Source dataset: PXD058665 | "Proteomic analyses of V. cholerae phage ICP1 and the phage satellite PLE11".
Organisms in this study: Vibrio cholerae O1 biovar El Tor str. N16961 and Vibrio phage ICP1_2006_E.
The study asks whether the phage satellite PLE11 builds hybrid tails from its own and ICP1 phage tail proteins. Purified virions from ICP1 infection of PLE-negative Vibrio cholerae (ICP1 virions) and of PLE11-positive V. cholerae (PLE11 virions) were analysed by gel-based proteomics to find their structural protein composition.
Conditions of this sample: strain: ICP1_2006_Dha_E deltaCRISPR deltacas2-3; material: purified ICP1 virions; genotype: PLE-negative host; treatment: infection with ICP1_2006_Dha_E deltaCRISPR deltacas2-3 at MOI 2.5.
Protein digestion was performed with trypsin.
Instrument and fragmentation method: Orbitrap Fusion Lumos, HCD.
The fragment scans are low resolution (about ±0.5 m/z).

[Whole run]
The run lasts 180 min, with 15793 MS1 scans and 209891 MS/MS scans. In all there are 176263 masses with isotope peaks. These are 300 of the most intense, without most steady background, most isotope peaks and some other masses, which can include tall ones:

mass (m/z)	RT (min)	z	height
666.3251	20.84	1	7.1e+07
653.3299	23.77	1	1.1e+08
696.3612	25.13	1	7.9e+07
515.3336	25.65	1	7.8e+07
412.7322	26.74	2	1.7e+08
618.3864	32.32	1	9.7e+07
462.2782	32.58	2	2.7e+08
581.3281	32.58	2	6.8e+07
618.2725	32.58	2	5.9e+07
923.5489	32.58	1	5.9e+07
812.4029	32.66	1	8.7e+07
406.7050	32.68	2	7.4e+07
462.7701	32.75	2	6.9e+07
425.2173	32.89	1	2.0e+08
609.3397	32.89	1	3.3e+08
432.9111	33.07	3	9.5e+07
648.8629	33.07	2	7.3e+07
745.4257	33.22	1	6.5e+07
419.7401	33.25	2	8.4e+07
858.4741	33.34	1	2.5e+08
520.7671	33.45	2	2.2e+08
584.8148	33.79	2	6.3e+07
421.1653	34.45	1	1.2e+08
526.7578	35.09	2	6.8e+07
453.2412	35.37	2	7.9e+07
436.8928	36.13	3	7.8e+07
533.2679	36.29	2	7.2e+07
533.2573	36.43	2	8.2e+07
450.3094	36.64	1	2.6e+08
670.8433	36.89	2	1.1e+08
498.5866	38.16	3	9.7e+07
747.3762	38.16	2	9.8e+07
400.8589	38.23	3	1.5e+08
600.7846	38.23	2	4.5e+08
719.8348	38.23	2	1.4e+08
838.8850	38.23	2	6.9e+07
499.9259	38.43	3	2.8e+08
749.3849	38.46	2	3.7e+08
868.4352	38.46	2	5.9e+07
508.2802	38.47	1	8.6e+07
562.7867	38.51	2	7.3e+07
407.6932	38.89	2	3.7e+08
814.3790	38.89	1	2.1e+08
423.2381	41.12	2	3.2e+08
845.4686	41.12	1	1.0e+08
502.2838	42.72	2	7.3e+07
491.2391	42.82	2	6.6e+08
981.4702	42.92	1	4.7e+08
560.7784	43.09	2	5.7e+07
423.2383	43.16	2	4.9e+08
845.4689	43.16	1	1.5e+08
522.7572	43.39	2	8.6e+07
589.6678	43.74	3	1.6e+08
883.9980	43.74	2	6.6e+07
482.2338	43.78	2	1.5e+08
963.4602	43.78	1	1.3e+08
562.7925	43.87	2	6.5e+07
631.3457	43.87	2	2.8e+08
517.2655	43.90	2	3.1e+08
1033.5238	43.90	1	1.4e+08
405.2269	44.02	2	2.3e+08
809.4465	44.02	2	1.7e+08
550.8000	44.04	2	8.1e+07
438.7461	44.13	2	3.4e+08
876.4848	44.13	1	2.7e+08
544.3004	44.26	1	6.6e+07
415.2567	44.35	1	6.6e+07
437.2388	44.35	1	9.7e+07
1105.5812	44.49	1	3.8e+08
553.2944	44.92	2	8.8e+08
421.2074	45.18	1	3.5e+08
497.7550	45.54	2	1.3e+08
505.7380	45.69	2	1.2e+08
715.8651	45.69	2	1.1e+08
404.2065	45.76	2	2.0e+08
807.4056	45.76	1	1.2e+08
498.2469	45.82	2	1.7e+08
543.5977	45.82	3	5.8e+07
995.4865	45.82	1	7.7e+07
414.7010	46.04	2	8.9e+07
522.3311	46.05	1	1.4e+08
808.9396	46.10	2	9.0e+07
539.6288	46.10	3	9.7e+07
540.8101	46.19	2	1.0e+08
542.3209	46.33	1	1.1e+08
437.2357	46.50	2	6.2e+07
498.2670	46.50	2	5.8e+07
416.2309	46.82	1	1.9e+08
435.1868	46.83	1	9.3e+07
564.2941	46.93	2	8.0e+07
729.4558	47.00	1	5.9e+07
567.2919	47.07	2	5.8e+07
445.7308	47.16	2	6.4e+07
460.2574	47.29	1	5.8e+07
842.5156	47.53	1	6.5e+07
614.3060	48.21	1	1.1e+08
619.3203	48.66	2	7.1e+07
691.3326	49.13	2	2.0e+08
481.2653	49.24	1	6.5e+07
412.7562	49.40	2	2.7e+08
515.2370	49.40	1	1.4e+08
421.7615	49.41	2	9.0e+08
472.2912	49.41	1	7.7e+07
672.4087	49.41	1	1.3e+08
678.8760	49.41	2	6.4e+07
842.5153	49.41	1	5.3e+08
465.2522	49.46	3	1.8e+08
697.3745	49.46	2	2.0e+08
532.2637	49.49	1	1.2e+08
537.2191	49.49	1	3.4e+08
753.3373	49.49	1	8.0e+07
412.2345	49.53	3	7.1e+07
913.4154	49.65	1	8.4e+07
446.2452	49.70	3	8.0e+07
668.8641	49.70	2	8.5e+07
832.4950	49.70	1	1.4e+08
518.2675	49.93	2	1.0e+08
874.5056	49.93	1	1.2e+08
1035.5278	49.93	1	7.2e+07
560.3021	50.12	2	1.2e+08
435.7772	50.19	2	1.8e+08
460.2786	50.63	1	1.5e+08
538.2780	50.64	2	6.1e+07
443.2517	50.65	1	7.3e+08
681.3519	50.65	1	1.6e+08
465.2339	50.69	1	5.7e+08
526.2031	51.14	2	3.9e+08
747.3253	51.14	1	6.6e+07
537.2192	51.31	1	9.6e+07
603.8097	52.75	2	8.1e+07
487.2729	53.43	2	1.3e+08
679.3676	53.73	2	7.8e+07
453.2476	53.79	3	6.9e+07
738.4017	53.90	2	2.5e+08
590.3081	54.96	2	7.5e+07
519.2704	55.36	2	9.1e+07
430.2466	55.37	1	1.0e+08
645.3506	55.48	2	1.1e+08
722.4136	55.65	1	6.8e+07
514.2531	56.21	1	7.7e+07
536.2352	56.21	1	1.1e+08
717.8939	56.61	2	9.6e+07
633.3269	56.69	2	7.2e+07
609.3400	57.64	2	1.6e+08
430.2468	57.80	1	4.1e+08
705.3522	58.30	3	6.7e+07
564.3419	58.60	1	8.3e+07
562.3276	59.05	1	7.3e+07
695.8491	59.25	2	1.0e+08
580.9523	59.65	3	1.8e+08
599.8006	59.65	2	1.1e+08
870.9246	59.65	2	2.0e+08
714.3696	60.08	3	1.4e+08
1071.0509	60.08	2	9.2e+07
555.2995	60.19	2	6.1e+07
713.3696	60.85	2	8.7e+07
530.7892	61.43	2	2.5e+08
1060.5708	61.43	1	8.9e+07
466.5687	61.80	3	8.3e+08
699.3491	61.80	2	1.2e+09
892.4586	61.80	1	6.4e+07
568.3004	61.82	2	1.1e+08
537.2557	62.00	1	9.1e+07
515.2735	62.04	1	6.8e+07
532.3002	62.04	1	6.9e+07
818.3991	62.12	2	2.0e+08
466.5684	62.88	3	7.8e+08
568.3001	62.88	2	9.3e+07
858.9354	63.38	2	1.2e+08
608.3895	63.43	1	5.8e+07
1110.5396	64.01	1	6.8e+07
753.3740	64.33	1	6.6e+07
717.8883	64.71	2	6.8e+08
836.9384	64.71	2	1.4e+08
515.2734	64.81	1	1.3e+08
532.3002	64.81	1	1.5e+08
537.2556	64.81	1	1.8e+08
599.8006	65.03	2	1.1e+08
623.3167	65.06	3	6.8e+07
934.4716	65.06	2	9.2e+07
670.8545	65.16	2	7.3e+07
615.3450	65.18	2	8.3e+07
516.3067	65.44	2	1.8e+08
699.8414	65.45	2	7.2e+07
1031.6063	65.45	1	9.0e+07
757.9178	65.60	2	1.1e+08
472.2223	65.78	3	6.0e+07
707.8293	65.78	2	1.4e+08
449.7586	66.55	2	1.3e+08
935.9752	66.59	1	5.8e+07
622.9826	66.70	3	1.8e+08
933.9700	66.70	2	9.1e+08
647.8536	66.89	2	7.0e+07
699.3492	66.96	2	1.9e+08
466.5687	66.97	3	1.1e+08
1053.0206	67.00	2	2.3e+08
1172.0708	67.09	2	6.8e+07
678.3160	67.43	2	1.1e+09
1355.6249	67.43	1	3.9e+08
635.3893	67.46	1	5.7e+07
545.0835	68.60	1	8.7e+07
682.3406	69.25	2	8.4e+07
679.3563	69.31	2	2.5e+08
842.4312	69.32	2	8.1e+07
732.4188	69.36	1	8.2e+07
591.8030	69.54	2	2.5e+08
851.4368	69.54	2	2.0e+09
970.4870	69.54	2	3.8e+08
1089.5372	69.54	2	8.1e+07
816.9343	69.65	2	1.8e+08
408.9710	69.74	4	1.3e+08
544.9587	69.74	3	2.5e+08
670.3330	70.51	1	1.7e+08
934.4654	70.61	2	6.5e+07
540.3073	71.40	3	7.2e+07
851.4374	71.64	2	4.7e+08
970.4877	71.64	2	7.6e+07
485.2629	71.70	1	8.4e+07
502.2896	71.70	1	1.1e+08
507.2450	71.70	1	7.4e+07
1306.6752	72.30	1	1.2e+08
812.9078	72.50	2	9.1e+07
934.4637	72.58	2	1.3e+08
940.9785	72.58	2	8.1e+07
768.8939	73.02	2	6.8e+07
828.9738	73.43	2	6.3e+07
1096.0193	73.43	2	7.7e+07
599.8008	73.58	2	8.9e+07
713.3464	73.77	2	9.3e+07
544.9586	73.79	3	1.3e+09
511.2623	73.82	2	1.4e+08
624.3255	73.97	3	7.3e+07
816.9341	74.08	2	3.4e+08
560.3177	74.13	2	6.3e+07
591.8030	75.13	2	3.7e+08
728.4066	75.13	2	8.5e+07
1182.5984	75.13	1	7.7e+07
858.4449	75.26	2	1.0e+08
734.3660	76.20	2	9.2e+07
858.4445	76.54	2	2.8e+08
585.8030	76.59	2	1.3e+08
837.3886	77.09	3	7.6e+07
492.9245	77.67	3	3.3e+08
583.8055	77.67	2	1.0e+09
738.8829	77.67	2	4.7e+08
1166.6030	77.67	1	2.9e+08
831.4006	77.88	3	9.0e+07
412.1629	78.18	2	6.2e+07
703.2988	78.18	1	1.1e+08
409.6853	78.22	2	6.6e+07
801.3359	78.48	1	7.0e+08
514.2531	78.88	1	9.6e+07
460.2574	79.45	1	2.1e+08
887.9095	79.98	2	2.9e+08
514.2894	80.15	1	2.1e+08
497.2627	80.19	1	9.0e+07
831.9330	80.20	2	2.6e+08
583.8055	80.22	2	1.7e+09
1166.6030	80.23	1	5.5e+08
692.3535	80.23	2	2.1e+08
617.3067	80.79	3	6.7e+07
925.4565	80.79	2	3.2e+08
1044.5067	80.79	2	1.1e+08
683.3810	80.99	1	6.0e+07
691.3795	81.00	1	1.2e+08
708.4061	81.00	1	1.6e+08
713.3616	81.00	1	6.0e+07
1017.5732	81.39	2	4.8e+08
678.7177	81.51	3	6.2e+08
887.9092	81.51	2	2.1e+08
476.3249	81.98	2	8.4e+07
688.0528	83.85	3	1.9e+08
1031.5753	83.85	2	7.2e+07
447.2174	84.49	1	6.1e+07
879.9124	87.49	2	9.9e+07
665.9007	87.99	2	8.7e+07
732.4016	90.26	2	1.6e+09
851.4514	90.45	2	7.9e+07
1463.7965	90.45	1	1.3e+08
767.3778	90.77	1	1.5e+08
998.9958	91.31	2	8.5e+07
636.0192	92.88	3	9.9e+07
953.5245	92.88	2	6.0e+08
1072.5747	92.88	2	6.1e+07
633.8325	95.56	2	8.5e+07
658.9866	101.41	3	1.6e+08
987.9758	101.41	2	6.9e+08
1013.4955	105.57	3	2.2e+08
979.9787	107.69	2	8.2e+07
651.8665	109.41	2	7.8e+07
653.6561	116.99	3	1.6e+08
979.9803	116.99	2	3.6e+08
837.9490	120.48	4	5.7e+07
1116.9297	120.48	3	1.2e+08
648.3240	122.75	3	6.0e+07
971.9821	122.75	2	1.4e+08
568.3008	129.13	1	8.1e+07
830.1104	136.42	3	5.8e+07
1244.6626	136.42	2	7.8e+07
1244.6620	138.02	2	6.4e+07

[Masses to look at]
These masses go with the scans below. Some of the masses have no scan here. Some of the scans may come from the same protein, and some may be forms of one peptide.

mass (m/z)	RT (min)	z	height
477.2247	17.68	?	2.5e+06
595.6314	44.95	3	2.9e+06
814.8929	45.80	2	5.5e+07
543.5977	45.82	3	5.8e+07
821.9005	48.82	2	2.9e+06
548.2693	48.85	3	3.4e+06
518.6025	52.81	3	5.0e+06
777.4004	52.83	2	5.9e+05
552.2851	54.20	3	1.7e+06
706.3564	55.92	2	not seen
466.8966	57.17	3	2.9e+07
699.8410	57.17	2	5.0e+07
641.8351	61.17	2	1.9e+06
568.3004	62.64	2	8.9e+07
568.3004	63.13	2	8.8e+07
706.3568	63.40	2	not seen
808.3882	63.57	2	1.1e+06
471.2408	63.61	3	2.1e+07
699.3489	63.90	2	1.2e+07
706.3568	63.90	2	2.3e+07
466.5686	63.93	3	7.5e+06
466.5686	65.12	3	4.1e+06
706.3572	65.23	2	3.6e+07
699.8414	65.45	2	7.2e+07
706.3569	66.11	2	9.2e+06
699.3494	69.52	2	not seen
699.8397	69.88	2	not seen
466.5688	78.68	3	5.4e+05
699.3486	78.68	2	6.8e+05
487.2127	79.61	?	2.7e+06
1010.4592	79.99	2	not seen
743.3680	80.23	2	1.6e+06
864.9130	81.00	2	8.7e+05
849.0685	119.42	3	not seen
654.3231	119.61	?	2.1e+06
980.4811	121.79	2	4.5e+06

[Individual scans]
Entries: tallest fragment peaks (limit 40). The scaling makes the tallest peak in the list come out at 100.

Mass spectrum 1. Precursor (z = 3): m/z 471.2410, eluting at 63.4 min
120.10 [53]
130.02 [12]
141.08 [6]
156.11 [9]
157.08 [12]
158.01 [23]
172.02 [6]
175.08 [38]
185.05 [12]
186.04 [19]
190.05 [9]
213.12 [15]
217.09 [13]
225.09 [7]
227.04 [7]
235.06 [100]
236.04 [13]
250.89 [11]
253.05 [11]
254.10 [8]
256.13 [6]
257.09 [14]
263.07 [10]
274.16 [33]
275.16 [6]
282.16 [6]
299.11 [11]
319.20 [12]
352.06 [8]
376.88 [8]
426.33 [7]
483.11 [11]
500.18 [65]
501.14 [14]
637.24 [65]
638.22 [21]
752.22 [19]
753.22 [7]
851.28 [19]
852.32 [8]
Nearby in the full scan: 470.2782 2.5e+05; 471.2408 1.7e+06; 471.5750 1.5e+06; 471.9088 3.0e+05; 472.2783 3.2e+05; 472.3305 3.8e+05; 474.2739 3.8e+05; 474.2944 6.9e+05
Assignment: unknown

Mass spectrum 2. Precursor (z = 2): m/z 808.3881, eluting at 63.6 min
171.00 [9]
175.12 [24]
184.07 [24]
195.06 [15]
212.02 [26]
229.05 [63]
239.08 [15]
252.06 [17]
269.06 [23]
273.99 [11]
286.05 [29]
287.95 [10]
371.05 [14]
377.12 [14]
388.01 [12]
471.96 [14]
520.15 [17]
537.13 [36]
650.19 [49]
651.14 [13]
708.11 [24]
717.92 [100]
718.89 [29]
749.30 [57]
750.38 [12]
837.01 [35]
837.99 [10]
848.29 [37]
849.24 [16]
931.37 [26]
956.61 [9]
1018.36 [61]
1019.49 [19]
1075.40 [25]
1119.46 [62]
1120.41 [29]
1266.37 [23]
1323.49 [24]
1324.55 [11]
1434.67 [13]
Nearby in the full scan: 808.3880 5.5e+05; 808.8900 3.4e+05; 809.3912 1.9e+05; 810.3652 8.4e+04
Assignment: NNGFTSM[Oxidation]VVLC[Carbamidomethyl]TTR [0.99]
Fragment ions:
m/z 175.12: y1+
m/z 212.02: b2-NH3+
m/z 229.05: b2+
m/z 269.06: b3-NH3+
m/z 286.05: b3+
m/z 377.12: y3+
m/z 520.15: y4-NH3+
m/z 537.13: y4+
m/z 650.19: y5+
m/z 651.14: y5+ M+1
m/z 749.30: y6+
m/z 750.38: y6+ M+1
m/z 848.29: y7+
m/z 1323.49: b12-NH3+
m/z 1324.55: b12-NH3+ M+1

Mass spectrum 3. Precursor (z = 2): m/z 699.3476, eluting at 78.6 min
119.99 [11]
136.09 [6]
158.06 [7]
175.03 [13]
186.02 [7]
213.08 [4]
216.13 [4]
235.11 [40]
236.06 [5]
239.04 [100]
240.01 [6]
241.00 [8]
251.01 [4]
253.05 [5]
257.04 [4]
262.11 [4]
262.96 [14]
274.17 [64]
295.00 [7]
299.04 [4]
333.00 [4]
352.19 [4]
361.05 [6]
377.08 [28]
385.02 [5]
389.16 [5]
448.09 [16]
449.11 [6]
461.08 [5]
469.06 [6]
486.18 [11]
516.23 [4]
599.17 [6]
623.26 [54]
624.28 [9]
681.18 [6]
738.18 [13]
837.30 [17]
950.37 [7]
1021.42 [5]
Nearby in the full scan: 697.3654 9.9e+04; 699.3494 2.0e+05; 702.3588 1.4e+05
Assignment: DFNAIVDHPDVR [0.99]
Fragment ions:
m/z 119.99: imm F
m/z 158.06: y1-NH3+
m/z 175.03: y1+
m/z 235.11: a2+
m/z 257.04: y2-NH3+
m/z 262.96: b2+
m/z 274.17: y2+
m/z 377.08: b3+
m/z 389.16: y3+
m/z 448.09: b4+
m/z 449.11: b4+ M+1
m/z 469.06: y4-NH3+
m/z 486.18: y4+
m/z 623.26: y5+
m/z 624.28: y5+ M+1
m/z 738.18: y6+
m/z 837.30: y7+
m/z 950.37: y8+
m/z 1021.42: y9+

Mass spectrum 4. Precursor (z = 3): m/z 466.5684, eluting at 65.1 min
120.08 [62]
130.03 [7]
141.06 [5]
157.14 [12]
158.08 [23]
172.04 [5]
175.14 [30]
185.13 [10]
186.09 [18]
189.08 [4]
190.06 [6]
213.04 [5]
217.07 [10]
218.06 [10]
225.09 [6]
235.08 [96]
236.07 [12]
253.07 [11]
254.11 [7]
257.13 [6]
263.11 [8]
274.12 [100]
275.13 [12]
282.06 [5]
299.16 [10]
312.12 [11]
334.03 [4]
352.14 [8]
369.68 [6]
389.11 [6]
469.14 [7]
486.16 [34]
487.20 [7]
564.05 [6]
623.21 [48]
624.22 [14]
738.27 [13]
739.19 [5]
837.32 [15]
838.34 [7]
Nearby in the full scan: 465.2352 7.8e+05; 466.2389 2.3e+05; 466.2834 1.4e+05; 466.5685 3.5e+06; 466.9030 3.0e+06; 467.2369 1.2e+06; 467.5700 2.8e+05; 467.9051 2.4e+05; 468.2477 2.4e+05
The same neutral mass as scan 3, at another charge, but 13 min earlier. The peaks in common include that scan's b2+, y1+, y2+, y3+, y4+, y5+, y6+ and y7+.
Assignment: DFNAIVDHPDVR [0.99]
Fragment ions:
m/z 120.08: imm F
m/z 158.08: y1-NH3+
m/z 175.14: y1+
m/z 235.08: a2+
m/z 257.13: y2-NH3+
m/z 263.11: b2+
m/z 274.12: y2+
m/z 312.12: y5++
m/z 369.68: y6++
m/z 389.11: y3+
m/z 469.14: y4-NH3+
m/z 486.16: y4+
m/z 487.20: y4+ M+1
m/z 623.21: y5+
m/z 624.22: y5+ M+1
m/z 738.27: y6+
m/z 739.19: y6+ M+1
m/z 837.32: y7+
m/z 838.34: y7+ M+1

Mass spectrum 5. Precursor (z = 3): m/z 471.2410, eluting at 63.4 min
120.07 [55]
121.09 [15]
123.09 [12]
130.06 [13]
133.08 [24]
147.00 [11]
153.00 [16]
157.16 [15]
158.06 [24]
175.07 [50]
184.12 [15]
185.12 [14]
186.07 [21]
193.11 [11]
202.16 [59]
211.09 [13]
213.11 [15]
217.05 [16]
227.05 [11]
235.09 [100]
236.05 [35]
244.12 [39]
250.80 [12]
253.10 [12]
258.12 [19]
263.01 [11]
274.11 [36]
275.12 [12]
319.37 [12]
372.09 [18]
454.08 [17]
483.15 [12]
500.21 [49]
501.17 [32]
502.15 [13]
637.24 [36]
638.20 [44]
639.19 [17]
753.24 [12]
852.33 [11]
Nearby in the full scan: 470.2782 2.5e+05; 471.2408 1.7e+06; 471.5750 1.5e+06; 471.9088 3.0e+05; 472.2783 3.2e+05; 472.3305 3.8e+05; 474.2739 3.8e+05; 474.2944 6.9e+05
Assignment: no peptide assigned

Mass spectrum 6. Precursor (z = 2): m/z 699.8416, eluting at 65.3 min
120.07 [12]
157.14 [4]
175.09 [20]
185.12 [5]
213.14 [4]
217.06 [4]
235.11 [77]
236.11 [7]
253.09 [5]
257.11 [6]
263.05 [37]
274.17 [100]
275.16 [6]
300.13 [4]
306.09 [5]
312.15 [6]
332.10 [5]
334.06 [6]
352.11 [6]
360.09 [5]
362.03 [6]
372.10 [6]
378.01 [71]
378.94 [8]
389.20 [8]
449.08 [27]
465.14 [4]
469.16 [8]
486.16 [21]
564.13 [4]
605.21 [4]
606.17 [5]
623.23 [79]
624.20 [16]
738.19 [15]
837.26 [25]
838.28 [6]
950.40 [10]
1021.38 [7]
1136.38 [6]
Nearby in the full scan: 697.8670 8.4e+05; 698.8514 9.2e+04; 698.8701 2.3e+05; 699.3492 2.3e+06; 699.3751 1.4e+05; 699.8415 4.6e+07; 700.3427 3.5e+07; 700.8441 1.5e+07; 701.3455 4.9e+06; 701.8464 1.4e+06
Compared with scan 4, this peptide measures about 0.99 Da heavier. Recurring here: that scan's b2+, y1+, y2+, y3+, y4+, y5+, y6+ and y7+.
Assignment: DFN[Deamidated]AIVDHPDVR [0.99]
Fragment ions:
m/z 120.07: imm F
m/z 157.14: y1-H2O+
m/z 175.09: y1+
m/z 235.11: a2+
m/z 257.11: y2-NH3+
m/z 263.05: b2+
m/z 274.17: y2+
m/z 360.09: b3-H2O+
m/z 372.10: y3-NH3+
m/z 378.01: b3+
m/z 378.94: b3+ M+1
m/z 389.20: y3+
m/z 449.08: b4+
m/z 469.16: y4-NH3+
m/z 486.16: y4+
m/z 605.21: y5-H2O+
m/z 606.17: y5-NH3+
m/z 623.23: y5+
m/z 624.20: y5+ M+1
m/z 738.19: y6+
m/z 837.26: y7+
m/z 838.28: y7+ M+1
m/z 950.40: y8+
m/z 1021.38: y9+
m/z 1136.38: y10+

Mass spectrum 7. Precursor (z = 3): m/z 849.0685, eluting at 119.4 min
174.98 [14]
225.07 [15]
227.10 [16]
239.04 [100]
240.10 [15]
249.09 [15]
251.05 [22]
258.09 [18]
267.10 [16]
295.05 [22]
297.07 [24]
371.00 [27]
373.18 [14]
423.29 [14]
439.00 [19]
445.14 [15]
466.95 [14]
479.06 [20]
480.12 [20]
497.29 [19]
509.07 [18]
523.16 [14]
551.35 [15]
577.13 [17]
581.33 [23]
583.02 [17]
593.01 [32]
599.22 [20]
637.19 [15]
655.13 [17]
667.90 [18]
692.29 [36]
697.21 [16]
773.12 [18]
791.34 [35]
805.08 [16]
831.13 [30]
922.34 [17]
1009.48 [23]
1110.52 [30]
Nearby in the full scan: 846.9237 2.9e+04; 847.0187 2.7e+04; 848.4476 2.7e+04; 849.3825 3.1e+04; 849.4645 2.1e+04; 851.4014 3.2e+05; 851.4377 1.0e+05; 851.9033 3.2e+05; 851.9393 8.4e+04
Assignment: QEIIDSMGENNGFTSMVVLCTTR [0.99]
Fragment ions:
m/z 174.98: y1+
m/z 258.09: b2+ or y2-H2O+
m/z 297.07: y5++
m/z 371.00: b3+
m/z 480.12: y4+
m/z 599.22: b5+
m/z 692.29: y6+
m/z 791.34: y7+
m/z 922.34: y8+
m/z 1009.48: y9+
m/z 1110.52: y10+

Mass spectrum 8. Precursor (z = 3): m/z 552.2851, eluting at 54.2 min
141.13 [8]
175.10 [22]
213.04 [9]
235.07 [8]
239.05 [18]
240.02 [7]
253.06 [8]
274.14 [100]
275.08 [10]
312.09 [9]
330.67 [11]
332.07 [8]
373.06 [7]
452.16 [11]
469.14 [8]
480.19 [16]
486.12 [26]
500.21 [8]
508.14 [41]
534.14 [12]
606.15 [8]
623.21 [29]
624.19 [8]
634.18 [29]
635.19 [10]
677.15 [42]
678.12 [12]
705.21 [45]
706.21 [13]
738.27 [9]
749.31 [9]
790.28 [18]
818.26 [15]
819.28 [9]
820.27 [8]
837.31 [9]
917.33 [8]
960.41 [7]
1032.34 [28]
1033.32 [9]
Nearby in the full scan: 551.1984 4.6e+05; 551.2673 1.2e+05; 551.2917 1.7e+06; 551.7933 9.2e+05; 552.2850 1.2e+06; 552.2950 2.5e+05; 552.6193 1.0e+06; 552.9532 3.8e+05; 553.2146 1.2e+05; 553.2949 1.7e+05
Compared with scan 4, this peptide measures about 257.15 Da heavier. Recurring here: that scan's y1+, y2+, y4+, y5+, y6+ and y7+.
Assignment: TRDFNAIVDHPDVR [0.99]
Fragment ions:
m/z 175.10: y1+
m/z 274.14: y2+
m/z 373.06: b3+
m/z 469.14: y4-NH3+
m/z 486.12: y4+
m/z 508.14: b9-H2O++ or b9-NH3++
m/z 623.21: y5+
m/z 624.19: y5+ M+1
m/z 634.18: b5+
m/z 635.19: b5+ M+1
m/z 677.15: a6+
m/z 705.21: b6+
m/z 706.21: b6+ M+1
m/z 738.27: y6+
m/z 818.26: b7+
m/z 819.28: b7+ M+1
m/z 837.31: y7+
m/z 917.33: b8+
m/z 1032.34: b9+
m/z 1033.32: b9+ M+1

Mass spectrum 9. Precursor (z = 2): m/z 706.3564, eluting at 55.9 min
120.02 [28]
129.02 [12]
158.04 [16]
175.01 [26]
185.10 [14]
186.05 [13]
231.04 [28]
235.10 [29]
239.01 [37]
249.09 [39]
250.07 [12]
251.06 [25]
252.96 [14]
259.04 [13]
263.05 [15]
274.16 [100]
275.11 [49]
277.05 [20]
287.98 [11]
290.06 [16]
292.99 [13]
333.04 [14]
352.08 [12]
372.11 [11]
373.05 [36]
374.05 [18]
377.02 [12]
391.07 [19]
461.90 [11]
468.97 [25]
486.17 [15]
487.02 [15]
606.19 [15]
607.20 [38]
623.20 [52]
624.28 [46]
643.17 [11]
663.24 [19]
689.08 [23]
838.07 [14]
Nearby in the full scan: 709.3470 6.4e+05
Assignment: unknown

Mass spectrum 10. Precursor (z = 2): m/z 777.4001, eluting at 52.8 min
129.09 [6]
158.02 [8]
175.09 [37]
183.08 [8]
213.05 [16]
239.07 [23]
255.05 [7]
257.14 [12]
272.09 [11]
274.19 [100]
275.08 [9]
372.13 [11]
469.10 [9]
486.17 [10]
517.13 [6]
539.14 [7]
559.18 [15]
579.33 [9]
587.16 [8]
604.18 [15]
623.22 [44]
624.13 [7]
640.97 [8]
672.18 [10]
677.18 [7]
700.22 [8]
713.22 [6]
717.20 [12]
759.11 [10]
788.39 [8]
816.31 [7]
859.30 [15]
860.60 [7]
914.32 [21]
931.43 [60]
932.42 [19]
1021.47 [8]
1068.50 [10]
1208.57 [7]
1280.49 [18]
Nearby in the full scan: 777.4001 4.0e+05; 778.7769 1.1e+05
Compared with scan 8, the neutral mass is about 101.05 Da lighter. The peaks in common include that scan's y1+, y2+, y4+ and y5+. Moved by the same mass: scan 8's b3+ to 272.09 (b2+ here), b6+ to 604.18 (b5+ here), b7+ to 717.20 (b6+ here), b8+ to 816.31 (b7+ here), b9+ to 931.43 (b8+ here).
Assignment: RDFNAIVDHPDVR [0.99]
Fragment ions:
m/z 129.09: a1+
m/z 158.02: y1-NH3+
m/z 175.09: y1+
m/z 255.05: b2-NH3+
m/z 257.14: y2-NH3+
m/z 272.09: b2+
m/z 274.19: y2+
m/z 372.13: y3-NH3+
m/z 469.10: y4-NH3+
m/z 486.17: y4+
m/z 559.18: y10-H2O++
m/z 587.16: b5-NH3+
m/z 604.18: b5+
m/z 623.22: y5+
m/z 624.13: y5+ M+1
m/z 640.97: b11++
m/z 700.22: b6-NH3+
m/z 717.20: b6+
m/z 788.39: a7+
m/z 816.31: b7+
m/z 914.32: b8-NH3+
m/z 931.43: b8+
m/z 1021.47: y9+
m/z 1068.50: b9+
m/z 1280.49: b11+

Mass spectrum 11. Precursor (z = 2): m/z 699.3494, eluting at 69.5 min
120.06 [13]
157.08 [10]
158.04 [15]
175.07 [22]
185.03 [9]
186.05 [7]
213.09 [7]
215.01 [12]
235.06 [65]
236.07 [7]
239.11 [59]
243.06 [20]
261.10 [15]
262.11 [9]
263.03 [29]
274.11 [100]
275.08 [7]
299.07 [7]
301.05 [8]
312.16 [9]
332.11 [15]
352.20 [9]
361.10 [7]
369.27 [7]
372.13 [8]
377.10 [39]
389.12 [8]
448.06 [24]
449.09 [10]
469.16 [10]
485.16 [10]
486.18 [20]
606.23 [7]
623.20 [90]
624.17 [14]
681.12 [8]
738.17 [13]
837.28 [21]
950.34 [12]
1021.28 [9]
Same neutral mass as scan 4, in a different charge state, but 4 min later. The peaks in common include scan 4's b2+, y1+, y2+, y3+, y4+, y5+, y6+ and y7+.
Assignment: DFNAIVDHPDVR [0.99]
Fragment ions:
m/z 120.06: imm F
m/z 157.08: y1-H2O+
m/z 158.04: y1-NH3+
m/z 175.07: y1+
m/z 235.06: a2+
m/z 263.03: b2+
m/z 274.11: y2+
m/z 372.13: y3-NH3+
m/z 377.10: b3+
m/z 389.12: y3+
m/z 448.06: b4+
m/z 469.16: y4-NH3+
m/z 486.18: y4+
m/z 606.23: y5-NH3+
m/z 623.20: y5+
m/z 624.17: y5+ M+1
m/z 738.17: y6+
m/z 837.28: y7+
m/z 950.34: y8+

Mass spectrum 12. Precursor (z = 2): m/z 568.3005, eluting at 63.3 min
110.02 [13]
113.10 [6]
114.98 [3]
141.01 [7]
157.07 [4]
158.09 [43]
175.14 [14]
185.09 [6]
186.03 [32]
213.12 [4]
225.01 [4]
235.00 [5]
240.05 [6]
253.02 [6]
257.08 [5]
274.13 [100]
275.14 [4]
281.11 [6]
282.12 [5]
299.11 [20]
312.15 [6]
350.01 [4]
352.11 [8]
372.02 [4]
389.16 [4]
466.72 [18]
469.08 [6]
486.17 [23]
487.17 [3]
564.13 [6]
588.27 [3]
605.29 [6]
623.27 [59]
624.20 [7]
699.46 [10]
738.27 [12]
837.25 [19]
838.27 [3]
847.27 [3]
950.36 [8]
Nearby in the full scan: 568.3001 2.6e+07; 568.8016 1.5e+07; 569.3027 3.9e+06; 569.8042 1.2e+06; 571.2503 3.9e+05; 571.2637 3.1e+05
Against scan 3, the neutral mass is about 262.09 Da lighter. The peaks in common include that scan's y1+, y2+, y3+, y4+, y5+, y6+, y7+ and y8+. Shifted by that mass: scan 3's b4+ to 186.03 (b2+ here).
Assignment: NAIVDHPDVR [0.99]
Fragment ions:
m/z 110.02: imm H
m/z 157.07: y1-H2O+
m/z 158.09: a2+
m/z 175.14: y1+
m/z 186.03: b2+
m/z 257.08: y2-NH3+
m/z 274.13: y2+
m/z 281.11: b3-H2O+
m/z 299.11: b3+
m/z 312.15: y5++
m/z 389.16: y3+
m/z 466.72: y8-H2O++
m/z 486.17: y4+
m/z 487.17: y4+ M+1
m/z 605.29: y5-H2O+
m/z 623.27: y5+
m/z 624.20: y5+ M+1
m/z 738.27: y6+
m/z 837.25: y7+
m/z 838.27: y7+ M+1
m/z 950.36: y8+

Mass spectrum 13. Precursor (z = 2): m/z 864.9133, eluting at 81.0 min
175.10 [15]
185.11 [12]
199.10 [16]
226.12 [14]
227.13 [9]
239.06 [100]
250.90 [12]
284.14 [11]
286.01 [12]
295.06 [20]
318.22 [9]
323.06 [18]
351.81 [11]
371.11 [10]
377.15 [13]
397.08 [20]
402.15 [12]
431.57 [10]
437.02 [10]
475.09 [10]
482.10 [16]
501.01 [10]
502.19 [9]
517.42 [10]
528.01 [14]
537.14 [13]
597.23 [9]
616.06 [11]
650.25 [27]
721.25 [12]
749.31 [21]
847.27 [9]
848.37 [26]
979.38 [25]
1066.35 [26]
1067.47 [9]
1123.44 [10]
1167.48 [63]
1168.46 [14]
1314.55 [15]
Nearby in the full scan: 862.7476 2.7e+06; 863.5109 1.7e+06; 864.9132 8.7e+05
Compared with scan 2, the neutral mass is about 113.05 Da heavier. Recurring here: scan 2's y1+, y3+, y4+, y5+, y6+ and y7+.
Assignment: ENNGFTSMVVLC[Carbamidomethyl]TTR [0.99]
Fragment ions:
m/z 175.10: y1+
m/z 226.12: b2-H2O+
m/z 377.15: y3+
m/z 397.08: b4-H2O+
m/z 537.14: y4+
m/z 650.25: y5+
m/z 749.31: y6+
m/z 848.37: y7+
m/z 979.38: y8+
m/z 1066.35: y9+
m/z 1067.47: y9+ M+1
m/z 1167.48: y10+
m/z 1168.46: y10+ M+1
m/z 1314.55: y11+

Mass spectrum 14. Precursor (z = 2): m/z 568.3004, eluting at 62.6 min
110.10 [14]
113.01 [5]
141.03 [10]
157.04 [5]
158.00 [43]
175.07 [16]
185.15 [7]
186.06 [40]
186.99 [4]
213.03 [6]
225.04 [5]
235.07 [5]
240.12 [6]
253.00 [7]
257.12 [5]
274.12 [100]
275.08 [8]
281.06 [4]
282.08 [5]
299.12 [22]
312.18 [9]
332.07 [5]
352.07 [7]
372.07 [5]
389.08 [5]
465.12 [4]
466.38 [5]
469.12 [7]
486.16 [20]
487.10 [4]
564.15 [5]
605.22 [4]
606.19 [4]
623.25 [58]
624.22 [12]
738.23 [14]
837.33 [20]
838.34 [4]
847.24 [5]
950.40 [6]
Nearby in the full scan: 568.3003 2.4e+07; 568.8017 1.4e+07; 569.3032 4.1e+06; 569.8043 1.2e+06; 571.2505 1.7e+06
The same precursor as scan 12. Shared peaks include that scan's y2+, y3+, y4+, y5+, y5++, y6+, y7+ and y8+.
Assignment: NAIVDHPDVR [0.99]
Fragment ions:
m/z 110.10: imm H
m/z 157.04: y1-H2O+
m/z 158.00: a2+
m/z 175.07: y1+
m/z 186.06: b2+
m/z 257.12: y2-NH3+
m/z 274.12: y2+
m/z 281.06: b3-H2O+
m/z 282.08: b3-NH3+
m/z 299.12: b3+
m/z 312.18: y5++
m/z 372.07: y3-NH3+
m/z 389.08: y3+
m/z 469.12: y4-NH3+
m/z 486.16: y4+
m/z 487.10: y4+ M+1
m/z 605.22: y5-H2O+
m/z 606.19: y5-NH3+
m/z 623.25: y5+
m/z 624.22: y5+ M+1
m/z 738.23: y6+
m/z 837.33: y7+
m/z 838.34: y7+ M+1
m/z 950.40: y8+

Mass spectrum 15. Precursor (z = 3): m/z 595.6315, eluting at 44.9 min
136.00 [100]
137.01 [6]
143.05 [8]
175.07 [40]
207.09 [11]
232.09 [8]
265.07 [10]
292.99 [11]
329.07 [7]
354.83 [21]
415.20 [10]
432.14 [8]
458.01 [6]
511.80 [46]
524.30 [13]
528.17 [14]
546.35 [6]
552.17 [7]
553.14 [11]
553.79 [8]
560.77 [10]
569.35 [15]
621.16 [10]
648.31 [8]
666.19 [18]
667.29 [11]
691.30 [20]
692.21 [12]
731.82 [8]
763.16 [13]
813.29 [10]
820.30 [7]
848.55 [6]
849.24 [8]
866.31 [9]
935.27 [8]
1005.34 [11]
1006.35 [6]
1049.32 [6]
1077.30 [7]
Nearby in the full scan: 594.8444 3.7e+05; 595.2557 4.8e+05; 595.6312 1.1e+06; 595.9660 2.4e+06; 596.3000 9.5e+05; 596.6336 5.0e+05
Assignment: AAYEGRDGGAEYLTRR [0.99]
Fragment ions:
m/z 136.00: imm Y
m/z 143.05: b2+
m/z 175.07: y1+
m/z 354.83: y5++
m/z 415.20: y3-NH3+
m/z 432.14: y3+
m/z 511.80: y9++
m/z 528.17: y4-NH3+
m/z 560.77: y10-NH3++ or y10-H2O++
m/z 569.35: y10++
m/z 621.16: b12++
m/z 648.31: b6+
m/z 691.30: y5-NH3+
m/z 731.82: y13-NH3++ or y13-H2O++
m/z 763.16: b7+
m/z 820.30: b8+
m/z 848.55: y15-H2O++
m/z 1077.30: b11+

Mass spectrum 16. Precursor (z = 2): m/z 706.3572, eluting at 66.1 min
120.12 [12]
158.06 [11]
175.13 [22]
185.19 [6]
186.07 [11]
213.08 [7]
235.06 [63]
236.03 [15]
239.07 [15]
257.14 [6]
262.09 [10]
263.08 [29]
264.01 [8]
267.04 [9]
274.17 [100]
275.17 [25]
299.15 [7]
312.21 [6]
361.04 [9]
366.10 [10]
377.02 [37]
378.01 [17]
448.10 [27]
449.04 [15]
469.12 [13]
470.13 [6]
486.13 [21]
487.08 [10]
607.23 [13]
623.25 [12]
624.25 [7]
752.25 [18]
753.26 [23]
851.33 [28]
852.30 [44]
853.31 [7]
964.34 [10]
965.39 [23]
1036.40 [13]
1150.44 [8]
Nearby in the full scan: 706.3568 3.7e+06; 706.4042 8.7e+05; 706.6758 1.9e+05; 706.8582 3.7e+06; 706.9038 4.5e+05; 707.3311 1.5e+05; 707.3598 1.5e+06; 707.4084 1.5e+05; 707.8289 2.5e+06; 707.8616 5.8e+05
Assignment: unassigned

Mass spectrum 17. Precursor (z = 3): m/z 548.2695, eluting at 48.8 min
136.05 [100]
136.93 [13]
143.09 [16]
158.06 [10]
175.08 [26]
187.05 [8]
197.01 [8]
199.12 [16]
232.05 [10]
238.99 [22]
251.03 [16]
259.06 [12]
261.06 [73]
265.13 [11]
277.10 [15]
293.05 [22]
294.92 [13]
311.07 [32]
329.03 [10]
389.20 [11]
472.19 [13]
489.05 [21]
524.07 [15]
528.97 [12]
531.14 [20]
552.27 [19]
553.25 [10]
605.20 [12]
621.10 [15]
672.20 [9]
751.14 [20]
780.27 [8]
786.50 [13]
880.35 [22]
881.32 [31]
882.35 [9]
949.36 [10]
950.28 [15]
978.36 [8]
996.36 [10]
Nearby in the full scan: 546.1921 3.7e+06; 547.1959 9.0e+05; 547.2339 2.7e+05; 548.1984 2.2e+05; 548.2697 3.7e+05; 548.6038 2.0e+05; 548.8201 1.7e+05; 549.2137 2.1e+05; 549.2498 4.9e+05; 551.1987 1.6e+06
Assignment: unidentified

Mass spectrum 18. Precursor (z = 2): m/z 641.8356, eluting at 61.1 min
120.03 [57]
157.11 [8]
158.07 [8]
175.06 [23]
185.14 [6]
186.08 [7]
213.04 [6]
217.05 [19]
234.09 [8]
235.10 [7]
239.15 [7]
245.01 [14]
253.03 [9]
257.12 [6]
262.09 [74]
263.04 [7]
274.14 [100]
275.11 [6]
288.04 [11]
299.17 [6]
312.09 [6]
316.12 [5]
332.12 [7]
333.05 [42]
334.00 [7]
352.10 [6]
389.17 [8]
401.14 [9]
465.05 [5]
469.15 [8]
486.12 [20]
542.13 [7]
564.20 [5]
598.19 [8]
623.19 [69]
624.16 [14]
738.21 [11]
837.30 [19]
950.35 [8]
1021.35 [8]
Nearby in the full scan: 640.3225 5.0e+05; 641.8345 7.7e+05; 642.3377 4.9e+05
Compared with scan 3, this peptide measures about 115.02 Da lighter. The peaks in common include scan 3's y2+, y3+, y4+, y5+, y6+, y7+, y8+ and y9+. Moved by the same mass: scan 3's b3+ to 262.09 (b2+ here), b4+ to 333.05 (b3+ here).
Assignment: FNAIVDHPDVR [0.99]
Fragment ions:
m/z 157.11: y1-H2O+
m/z 158.07: y1-NH3+
m/z 175.06: y1+
m/z 234.09: a2+
m/z 245.01: b2-NH3+
m/z 257.12: y2-NH3+
m/z 262.09: b2+
m/z 274.14: y2+
m/z 312.09: y5++
m/z 316.12: b3-NH3+
m/z 333.05: b3+
m/z 389.17: y3+
m/z 469.15: y4-NH3+
m/z 486.12: y4+
m/z 623.19: y5+
m/z 624.16: y5+ M+1
m/z 738.21: y6+
m/z 837.30: y7+
m/z 950.35: y8+
m/z 1021.35: y9+

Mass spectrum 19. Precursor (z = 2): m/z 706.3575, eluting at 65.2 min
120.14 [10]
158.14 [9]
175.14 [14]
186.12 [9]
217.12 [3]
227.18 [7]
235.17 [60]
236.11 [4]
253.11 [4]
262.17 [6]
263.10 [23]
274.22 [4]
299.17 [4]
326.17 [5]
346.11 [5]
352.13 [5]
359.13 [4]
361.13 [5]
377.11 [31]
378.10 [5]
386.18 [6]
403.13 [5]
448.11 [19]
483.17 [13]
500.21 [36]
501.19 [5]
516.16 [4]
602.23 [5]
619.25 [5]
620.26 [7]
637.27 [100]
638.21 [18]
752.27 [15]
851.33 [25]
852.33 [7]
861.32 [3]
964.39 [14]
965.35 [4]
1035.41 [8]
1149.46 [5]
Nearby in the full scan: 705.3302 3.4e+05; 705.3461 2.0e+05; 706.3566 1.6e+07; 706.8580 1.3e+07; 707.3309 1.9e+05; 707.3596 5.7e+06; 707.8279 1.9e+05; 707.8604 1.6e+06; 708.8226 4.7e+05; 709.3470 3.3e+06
Assignment: none found

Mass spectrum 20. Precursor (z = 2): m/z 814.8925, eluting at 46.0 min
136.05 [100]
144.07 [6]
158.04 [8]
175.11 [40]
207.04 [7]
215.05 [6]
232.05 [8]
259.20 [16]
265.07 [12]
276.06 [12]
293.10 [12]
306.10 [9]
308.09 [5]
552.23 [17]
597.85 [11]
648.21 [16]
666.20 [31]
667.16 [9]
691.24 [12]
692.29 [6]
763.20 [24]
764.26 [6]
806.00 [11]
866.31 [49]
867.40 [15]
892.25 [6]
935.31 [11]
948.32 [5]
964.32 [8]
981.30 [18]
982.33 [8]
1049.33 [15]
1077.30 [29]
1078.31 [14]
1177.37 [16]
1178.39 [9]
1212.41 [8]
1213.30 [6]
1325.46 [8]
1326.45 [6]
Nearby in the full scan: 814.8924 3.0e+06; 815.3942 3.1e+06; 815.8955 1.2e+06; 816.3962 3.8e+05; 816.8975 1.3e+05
Against scan 15, this peptide measures about 156.10 Da lighter. Recurring here: that scan's b6+, b7+, b11+ and y1+. Shifted by that mass: scan 15's y3+ to 276.06 (y2+ here).
Assignment: AAYEGRDGGAEYLTR [0.99]
Fragment ions:
m/z 136.05: imm Y
m/z 158.04: y1-NH3+
m/z 175.11: y1+
m/z 276.06: y2+
m/z 306.10: b3+
m/z 552.23: y4+
m/z 597.85: y11++
m/z 648.21: b6+
m/z 763.20: b7+
m/z 764.26: b7+ M+1
m/z 806.00: prec-H2O++
m/z 866.31: y8+
m/z 867.40: y8+ M+1
m/z 948.32: b10+
m/z 964.32: y9-NH3+
m/z 981.30: y9+
m/z 982.33: y9+ M+1
m/z 1049.33: a11+
m/z 1077.30: b11+
m/z 1078.31: b11+ M+1
m/z 1212.41: a12+

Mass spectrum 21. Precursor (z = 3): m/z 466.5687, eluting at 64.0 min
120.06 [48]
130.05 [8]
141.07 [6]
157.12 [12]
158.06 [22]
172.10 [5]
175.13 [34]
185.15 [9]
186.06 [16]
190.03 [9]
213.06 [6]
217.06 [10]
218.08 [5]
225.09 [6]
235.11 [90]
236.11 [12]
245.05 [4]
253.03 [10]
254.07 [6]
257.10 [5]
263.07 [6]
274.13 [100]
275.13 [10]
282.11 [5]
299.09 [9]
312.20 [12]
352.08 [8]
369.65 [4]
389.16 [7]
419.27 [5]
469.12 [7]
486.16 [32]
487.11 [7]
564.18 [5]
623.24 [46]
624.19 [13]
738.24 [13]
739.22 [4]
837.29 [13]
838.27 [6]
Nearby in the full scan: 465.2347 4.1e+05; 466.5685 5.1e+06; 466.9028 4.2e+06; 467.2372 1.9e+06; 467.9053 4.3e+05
Same neutral mass as scan 11, in a different charge state, but 5 min earlier. The peaks in common include scan 11's b2+, y1+, y2+, y3+, y4+, y5+, y6+ and y7+.
Assignment: DFNAIVDHPDVR [0.99]
Fragment ions:
m/z 120.06: imm F
m/z 157.12: y1-H2O+
m/z 158.06: y1-NH3+
m/z 175.13: y1+
m/z 235.11: a2+
m/z 245.05: b2-H2O+
m/z 257.10: y2-NH3+
m/z 263.07: b2+
m/z 274.13: y2+
m/z 312.20: y5++
m/z 369.65: y6++
m/z 389.16: y3+
m/z 419.27: y7++
m/z 469.12: y4-NH3+
m/z 486.16: y4+
m/z 487.11: y4+ M+1
m/z 623.24: y5+
m/z 624.19: y5+ M+1
m/z 738.24: y6+
m/z 739.22: y6+ M+1
m/z 837.29: y7+
m/z 838.27: y7+ M+1

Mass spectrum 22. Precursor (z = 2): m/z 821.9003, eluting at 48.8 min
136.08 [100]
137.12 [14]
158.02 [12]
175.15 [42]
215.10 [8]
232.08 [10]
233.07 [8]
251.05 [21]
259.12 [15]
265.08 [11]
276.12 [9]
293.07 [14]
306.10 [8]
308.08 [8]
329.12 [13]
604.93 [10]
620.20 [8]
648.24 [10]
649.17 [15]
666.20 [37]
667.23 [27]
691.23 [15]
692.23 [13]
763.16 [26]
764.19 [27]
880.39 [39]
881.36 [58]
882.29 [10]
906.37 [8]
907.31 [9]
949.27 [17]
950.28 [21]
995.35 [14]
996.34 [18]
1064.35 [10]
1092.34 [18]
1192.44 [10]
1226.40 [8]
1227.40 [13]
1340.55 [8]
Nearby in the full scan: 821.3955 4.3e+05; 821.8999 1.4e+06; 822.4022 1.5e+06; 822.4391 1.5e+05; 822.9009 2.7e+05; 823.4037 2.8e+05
Assignment: AAYEGRDGGAE[Methyl]YLTR [0.35]
Fragment ions:
m/z 136.08: imm Y
m/z 158.02: y1-NH3+
m/z 175.15: y1+
m/z 259.12: y2-NH3+
m/z 276.12: y2+
m/z 306.10: b3+
m/z 604.93: y11++
m/z 620.20: a6+
m/z 648.24: b6+
m/z 763.16: b7+
m/z 880.39: y8+
m/z 995.35: y9+
m/z 1226.40: a12+

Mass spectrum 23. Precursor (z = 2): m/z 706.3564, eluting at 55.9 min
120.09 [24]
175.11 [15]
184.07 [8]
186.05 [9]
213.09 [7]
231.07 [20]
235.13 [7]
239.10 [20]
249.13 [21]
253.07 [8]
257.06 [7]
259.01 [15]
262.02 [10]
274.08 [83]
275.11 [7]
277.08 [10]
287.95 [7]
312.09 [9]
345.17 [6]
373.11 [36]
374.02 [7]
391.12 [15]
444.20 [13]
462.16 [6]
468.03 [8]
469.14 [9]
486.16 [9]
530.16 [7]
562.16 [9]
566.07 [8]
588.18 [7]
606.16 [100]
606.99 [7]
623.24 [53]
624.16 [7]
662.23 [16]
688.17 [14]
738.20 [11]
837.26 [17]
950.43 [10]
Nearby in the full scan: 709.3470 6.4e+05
Assignment: no confident match

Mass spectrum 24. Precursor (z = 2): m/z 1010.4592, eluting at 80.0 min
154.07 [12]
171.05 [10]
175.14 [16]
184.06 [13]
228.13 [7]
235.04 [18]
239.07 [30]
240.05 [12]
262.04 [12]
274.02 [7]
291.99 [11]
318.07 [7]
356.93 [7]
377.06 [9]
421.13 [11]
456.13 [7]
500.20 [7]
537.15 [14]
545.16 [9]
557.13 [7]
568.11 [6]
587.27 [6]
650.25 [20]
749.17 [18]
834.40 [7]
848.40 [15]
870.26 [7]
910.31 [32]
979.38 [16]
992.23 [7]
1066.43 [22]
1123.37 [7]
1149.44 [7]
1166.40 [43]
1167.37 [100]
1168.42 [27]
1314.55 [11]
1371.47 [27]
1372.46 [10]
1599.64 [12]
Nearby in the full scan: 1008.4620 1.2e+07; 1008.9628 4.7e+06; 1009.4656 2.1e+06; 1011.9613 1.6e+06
Compared with scan 2, the neutral mass is about 404.14 Da heavier. Shared peaks include that scan's y1+, y3+, y4+, y5+, y6+ and y7+.
Assignment: SM[Oxidation]GENNGFTSMVVLC[Carbamidomethyl]TTR [0.99]
Fragment ions:
m/z 175.14: y1+
m/z 235.04: b2+
m/z 274.02: b3-H2O+
m/z 291.99: b3+
m/z 377.06: y3+
m/z 421.13: b4+
m/z 537.15: y4+
m/z 650.25: y5+
m/z 749.17: y6+
m/z 848.40: y7+
m/z 979.38: y8+
m/z 1066.43: y9+
m/z 1149.44: y10-H2O+
m/z 1167.37: y10+
m/z 1168.42: y10+ M+1
m/z 1314.55: y11+
m/z 1371.47: y12+
m/z 1372.46: y12+ M+1
m/z 1599.64: y14+

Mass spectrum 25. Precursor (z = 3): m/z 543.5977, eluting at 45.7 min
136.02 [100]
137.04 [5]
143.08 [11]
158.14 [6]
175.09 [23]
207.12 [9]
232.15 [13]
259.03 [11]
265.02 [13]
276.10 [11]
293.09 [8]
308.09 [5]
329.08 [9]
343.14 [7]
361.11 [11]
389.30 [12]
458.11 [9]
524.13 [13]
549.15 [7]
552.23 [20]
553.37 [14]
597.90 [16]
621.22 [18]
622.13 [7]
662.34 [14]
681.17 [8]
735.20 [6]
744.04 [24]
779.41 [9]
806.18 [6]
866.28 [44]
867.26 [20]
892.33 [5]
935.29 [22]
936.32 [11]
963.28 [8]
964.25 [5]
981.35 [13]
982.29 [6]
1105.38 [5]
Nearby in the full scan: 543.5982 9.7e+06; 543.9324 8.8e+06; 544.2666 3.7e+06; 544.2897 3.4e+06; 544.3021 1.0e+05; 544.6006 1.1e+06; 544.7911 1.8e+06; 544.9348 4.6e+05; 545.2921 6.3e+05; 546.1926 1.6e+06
The same neutral mass as scan 20, at another charge and at about the same time. Recurring here: that scan's y1+, y2+, y4+, y8+, y9+ and y11++.
Assignment: AAYEGRDGGAEYLTR [0.99]
Fragment ions:
m/z 136.02: imm Y
m/z 143.08: b2+
m/z 158.14: y1-NH3+
m/z 175.09: y1+
m/z 259.03: y2-NH3+
m/z 276.10: y2+
m/z 389.30: y3+
m/z 552.23: y4+
m/z 597.90: y11++
m/z 621.22: b12++
m/z 662.34: y12++
m/z 681.17: y5+
m/z 744.04: y13++
m/z 779.41: y14++
m/z 866.28: y8+
m/z 867.26: y8+ M+1
m/z 981.35: y9+
m/z 982.29: y9+ M+1

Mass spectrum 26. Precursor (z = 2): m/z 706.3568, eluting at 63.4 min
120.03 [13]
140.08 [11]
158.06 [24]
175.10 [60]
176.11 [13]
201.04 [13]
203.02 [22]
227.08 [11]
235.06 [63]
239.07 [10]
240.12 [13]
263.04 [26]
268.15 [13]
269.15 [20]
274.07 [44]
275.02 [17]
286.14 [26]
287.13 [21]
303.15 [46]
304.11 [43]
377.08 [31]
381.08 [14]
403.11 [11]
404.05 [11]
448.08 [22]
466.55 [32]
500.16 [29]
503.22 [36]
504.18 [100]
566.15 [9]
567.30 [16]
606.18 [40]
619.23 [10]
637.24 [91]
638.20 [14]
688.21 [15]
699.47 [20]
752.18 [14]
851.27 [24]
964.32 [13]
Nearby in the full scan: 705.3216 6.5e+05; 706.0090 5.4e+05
Assignment: no reliable match

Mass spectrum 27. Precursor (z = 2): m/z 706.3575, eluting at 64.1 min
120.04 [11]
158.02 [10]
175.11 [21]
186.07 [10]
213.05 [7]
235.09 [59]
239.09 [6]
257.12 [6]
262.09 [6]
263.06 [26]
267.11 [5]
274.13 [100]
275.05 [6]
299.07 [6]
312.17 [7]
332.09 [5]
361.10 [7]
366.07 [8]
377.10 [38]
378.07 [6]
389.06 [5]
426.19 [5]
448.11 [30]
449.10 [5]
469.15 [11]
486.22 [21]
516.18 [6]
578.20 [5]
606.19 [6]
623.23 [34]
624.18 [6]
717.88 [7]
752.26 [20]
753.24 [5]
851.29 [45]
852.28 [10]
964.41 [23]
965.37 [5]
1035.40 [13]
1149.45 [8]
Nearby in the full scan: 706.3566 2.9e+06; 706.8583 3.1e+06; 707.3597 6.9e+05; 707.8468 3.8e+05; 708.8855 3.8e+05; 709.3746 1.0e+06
Assignment: no reliable match

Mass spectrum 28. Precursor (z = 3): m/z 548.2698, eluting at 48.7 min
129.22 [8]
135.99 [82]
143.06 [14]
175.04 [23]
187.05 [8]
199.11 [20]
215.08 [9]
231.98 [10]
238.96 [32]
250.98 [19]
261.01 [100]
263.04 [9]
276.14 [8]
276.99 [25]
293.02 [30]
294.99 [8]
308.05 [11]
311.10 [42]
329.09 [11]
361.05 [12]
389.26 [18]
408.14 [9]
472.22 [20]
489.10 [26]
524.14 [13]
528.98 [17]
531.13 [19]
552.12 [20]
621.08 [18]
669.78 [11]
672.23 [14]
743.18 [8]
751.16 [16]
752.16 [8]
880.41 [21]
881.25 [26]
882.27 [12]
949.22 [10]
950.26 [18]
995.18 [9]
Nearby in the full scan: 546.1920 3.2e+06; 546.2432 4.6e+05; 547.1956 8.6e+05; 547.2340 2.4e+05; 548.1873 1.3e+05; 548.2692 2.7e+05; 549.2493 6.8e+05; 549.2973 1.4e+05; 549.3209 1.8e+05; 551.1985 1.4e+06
Assignment: AAYEGRDGGAE[Methyl]YLTR [0.40] or AAYE[Methyl]GRDGGAEYLTR [0.20] or AAYEGRD[Methyl]GGAEYLTR [0.15] or AAYEGR[Methyl]DGGAEYLTR [0.05]
These differ only in where the modification sits.
Fragment ions, assuming the first:
m/z 135.99: imm Y
m/z 143.06: b2+
m/z 175.04: y1+
m/z 276.14: y2+
m/z 389.26: y3+
m/z 669.78: y12++
m/z 751.16: y13++
m/z 880.41: y8+

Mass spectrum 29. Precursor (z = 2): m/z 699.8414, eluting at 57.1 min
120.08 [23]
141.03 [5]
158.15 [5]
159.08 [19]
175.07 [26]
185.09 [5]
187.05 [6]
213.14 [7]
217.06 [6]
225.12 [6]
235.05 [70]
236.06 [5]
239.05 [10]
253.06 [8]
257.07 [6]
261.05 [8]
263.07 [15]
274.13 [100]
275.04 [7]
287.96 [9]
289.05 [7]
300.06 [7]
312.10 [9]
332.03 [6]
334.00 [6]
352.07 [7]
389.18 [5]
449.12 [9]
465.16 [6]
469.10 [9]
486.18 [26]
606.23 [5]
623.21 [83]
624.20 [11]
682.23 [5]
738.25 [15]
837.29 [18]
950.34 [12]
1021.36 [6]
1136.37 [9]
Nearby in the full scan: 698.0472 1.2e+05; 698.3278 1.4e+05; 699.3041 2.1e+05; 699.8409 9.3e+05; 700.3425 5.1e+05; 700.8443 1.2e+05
Same precursor as scan 6, but 8 min earlier. The peaks in common include that scan's y3+, y4+, y5+, y6+, y7+, y8+, y9+ and y10+.
Assignment: DFN[Deamidated]AIVDHPDVR [0.98]
Fragment ions:
m/z 120.08: imm F
m/z 158.15: y1-NH3+
m/z 175.07: y1+
m/z 235.05: a2+
m/z 257.07: y2-NH3+
m/z 263.07: b2+
m/z 274.13: y2+
m/z 389.18: y3+
m/z 449.12: b4+
m/z 469.10: y4-NH3+
m/z 486.18: y4+
m/z 606.23: y5-NH3+
m/z 623.21: y5+
m/z 624.20: y5+ M+1
m/z 738.25: y6+
m/z 837.29: y7+
m/z 950.34: y8+
m/z 1021.36: y9+
m/z 1136.37: y10+

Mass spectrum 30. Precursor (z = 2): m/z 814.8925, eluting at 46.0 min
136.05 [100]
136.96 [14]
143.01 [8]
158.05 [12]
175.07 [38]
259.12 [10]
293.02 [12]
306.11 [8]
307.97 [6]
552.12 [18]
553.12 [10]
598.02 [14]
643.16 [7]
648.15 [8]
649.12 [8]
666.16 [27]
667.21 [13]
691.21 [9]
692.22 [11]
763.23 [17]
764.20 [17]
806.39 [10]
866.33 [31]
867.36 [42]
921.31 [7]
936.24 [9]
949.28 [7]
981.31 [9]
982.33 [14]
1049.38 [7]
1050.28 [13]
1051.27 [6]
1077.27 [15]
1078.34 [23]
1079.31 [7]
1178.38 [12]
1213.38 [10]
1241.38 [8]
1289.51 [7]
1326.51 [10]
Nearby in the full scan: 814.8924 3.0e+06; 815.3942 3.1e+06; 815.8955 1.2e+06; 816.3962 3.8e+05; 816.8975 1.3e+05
Same precursor as scan 20 and at about the same time. Shared peaks include scan 20's b6+, b7+, b11+, y1+, y4+, y8+, y9+ and y11++.
Assignment: AAYEGRDGGAEYLTR [0.99]
Fragment ions:
m/z 136.05: imm Y
m/z 143.01: b2+
m/z 158.05: y1-NH3+
m/z 175.07: y1+
m/z 259.12: y2-NH3+
m/z 306.11: b3+
m/z 552.12: y4+
m/z 598.02: y11++
m/z 648.15: b6+
m/z 763.23: b7+
m/z 866.33: y8+
m/z 981.31: y9+
m/z 1049.38: a11+
m/z 1077.27: b11+

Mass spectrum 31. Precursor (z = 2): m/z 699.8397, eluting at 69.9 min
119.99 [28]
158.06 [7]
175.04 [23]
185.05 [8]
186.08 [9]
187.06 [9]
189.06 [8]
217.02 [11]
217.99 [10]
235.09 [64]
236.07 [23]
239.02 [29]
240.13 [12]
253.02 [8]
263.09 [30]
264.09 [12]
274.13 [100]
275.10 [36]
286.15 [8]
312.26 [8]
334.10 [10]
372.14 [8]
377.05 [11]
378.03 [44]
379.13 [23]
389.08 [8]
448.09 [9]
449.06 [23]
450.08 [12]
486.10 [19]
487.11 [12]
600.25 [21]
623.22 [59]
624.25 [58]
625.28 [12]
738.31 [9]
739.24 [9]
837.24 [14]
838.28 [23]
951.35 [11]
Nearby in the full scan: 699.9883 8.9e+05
Same precursor as scan 29, but 13 min later. The peaks in common include that scan's b4+, y1+, y2+, y3+, y4+, y5+, y6+ and y7+.
Assignment: DFN[Deamidated]AIVDHPDVR [0.90]
Fragment ions:
m/z 119.99: imm F
m/z 158.06: y1-NH3+
m/z 175.04: y1+
m/z 235.09: a2+
m/z 263.09: b2+
m/z 274.13: y2+
m/z 372.14: y3-NH3+
m/z 378.03: b3+
m/z 389.08: y3+
m/z 449.06: b4+
m/z 486.10: y4+
m/z 623.22: y5+
m/z 738.31: y6+
m/z 837.24: y7+

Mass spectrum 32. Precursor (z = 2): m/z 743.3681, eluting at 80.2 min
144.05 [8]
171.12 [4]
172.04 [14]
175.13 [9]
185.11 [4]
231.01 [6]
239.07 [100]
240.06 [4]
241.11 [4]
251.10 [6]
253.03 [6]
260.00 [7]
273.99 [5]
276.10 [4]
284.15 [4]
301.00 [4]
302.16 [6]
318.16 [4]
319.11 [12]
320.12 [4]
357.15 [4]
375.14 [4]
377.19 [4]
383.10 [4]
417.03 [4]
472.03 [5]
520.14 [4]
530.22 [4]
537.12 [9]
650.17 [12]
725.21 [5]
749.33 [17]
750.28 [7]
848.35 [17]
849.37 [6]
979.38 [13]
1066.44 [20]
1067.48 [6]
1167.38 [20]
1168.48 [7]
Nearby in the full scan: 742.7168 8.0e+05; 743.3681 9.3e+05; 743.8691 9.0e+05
Compared with scan 13, the neutral mass is about 243.09 Da lighter. The peaks in common include scan 13's y3+, y4+, y5+, y6+, y7+, y8+, y9+ and y10+.
Assignment: NGFTSMVVLC[Carbamidomethyl]TTR [0.99]
Fragment ions:
m/z 144.05: a2+
m/z 172.04: b2+
m/z 175.13: y1+
m/z 276.10: y2+
m/z 301.00: b3-H2O+
m/z 302.16: b3-NH3+
m/z 319.11: b3+
m/z 375.14: y6++
m/z 377.19: y3+
m/z 520.14: y4-NH3+
m/z 537.12: y4+
m/z 650.17: y5+
m/z 749.33: y6+
m/z 750.28: y6+ M+1
m/z 848.35: y7+
m/z 849.37: y7+ M+1
m/z 979.38: y8+
m/z 1066.44: y9+
m/z 1067.48: y9+ M+1
m/z 1167.38: y10+
m/z 1168.48: y10+ M+1

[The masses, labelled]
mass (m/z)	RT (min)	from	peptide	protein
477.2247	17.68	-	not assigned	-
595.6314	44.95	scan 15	AAYEGRDGGAEYLTRR	ORF122
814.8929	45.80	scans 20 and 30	AAYEGRDGGAEYLTR	ORF122
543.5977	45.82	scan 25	AAYEGRDGGAEYLTR	ORF122
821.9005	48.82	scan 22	AAYEGRDGGAE[Methyl]YLTR (only a guess)	ORF122, if the peptide is right
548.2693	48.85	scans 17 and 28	AAYEGRDGGAE[Methyl]YLTR (site uncertain)	ORF122
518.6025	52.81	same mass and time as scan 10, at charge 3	RDFNAIVDHPDVR	ORF122
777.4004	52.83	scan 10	RDFNAIVDHPDVR	ORF122
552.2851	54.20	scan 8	TRDFNAIVDHPDVR	ORF122
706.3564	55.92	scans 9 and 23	not assigned	-
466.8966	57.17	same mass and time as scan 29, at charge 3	DFN[Deamidated]AIVDHPDVR	ORF122
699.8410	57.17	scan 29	DFN[Deamidated]AIVDHPDVR	ORF122
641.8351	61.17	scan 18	FNAIVDHPDVR	ORF122
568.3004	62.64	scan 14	NAIVDHPDVR	ORF122
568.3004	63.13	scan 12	NAIVDHPDVR	ORF122
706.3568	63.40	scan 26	not assigned	-
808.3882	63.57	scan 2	NNGFTSM[Oxidation]VVLC[Carbamidomethyl]TTR	ORF122
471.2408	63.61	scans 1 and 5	not assigned	-
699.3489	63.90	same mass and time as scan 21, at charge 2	DFNAIVDHPDVR	ORF122
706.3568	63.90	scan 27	not assigned	-
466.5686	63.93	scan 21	DFNAIVDHPDVR	ORF122
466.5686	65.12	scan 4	DFNAIVDHPDVR	ORF122
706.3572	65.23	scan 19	not assigned	-
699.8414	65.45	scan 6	DFN[Deamidated]AIVDHPDVR	ORF122
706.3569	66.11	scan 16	not assigned	-
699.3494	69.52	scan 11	DFNAIVDHPDVR	ORF122
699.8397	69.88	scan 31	DFN[Deamidated]AIVDHPDVR	ORF122
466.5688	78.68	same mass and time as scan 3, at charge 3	DFNAIVDHPDVR	ORF122
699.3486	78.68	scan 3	DFNAIVDHPDVR	ORF122
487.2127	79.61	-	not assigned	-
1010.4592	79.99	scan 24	SM[Oxidation]GENNGFTSMVVLC[Carbamidomethyl]TTR	ORF122
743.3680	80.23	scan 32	NGFTSMVVLC[Carbamidomethyl]TTR	ORF122
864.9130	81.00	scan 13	ENNGFTSMVVLC[Carbamidomethyl]TTR	ORF122
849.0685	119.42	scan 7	QEIIDSMGENNGFTSMVVLCTTR	ORF122
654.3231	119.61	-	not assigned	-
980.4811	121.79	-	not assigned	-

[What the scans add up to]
- Scans 2, 3, 4, 6, 7, 8, 10, 11, 12, 13, 14, 15, 18, 20, 21, 24, 25, 28, 29, 30, 31 and 32: 12 peptides of Putative major head protein (ORF122, F1D1E5, Vibrio phage ICP1). These scans cover residues 189-239 of its 339 residues. Scan 22 may belong here too.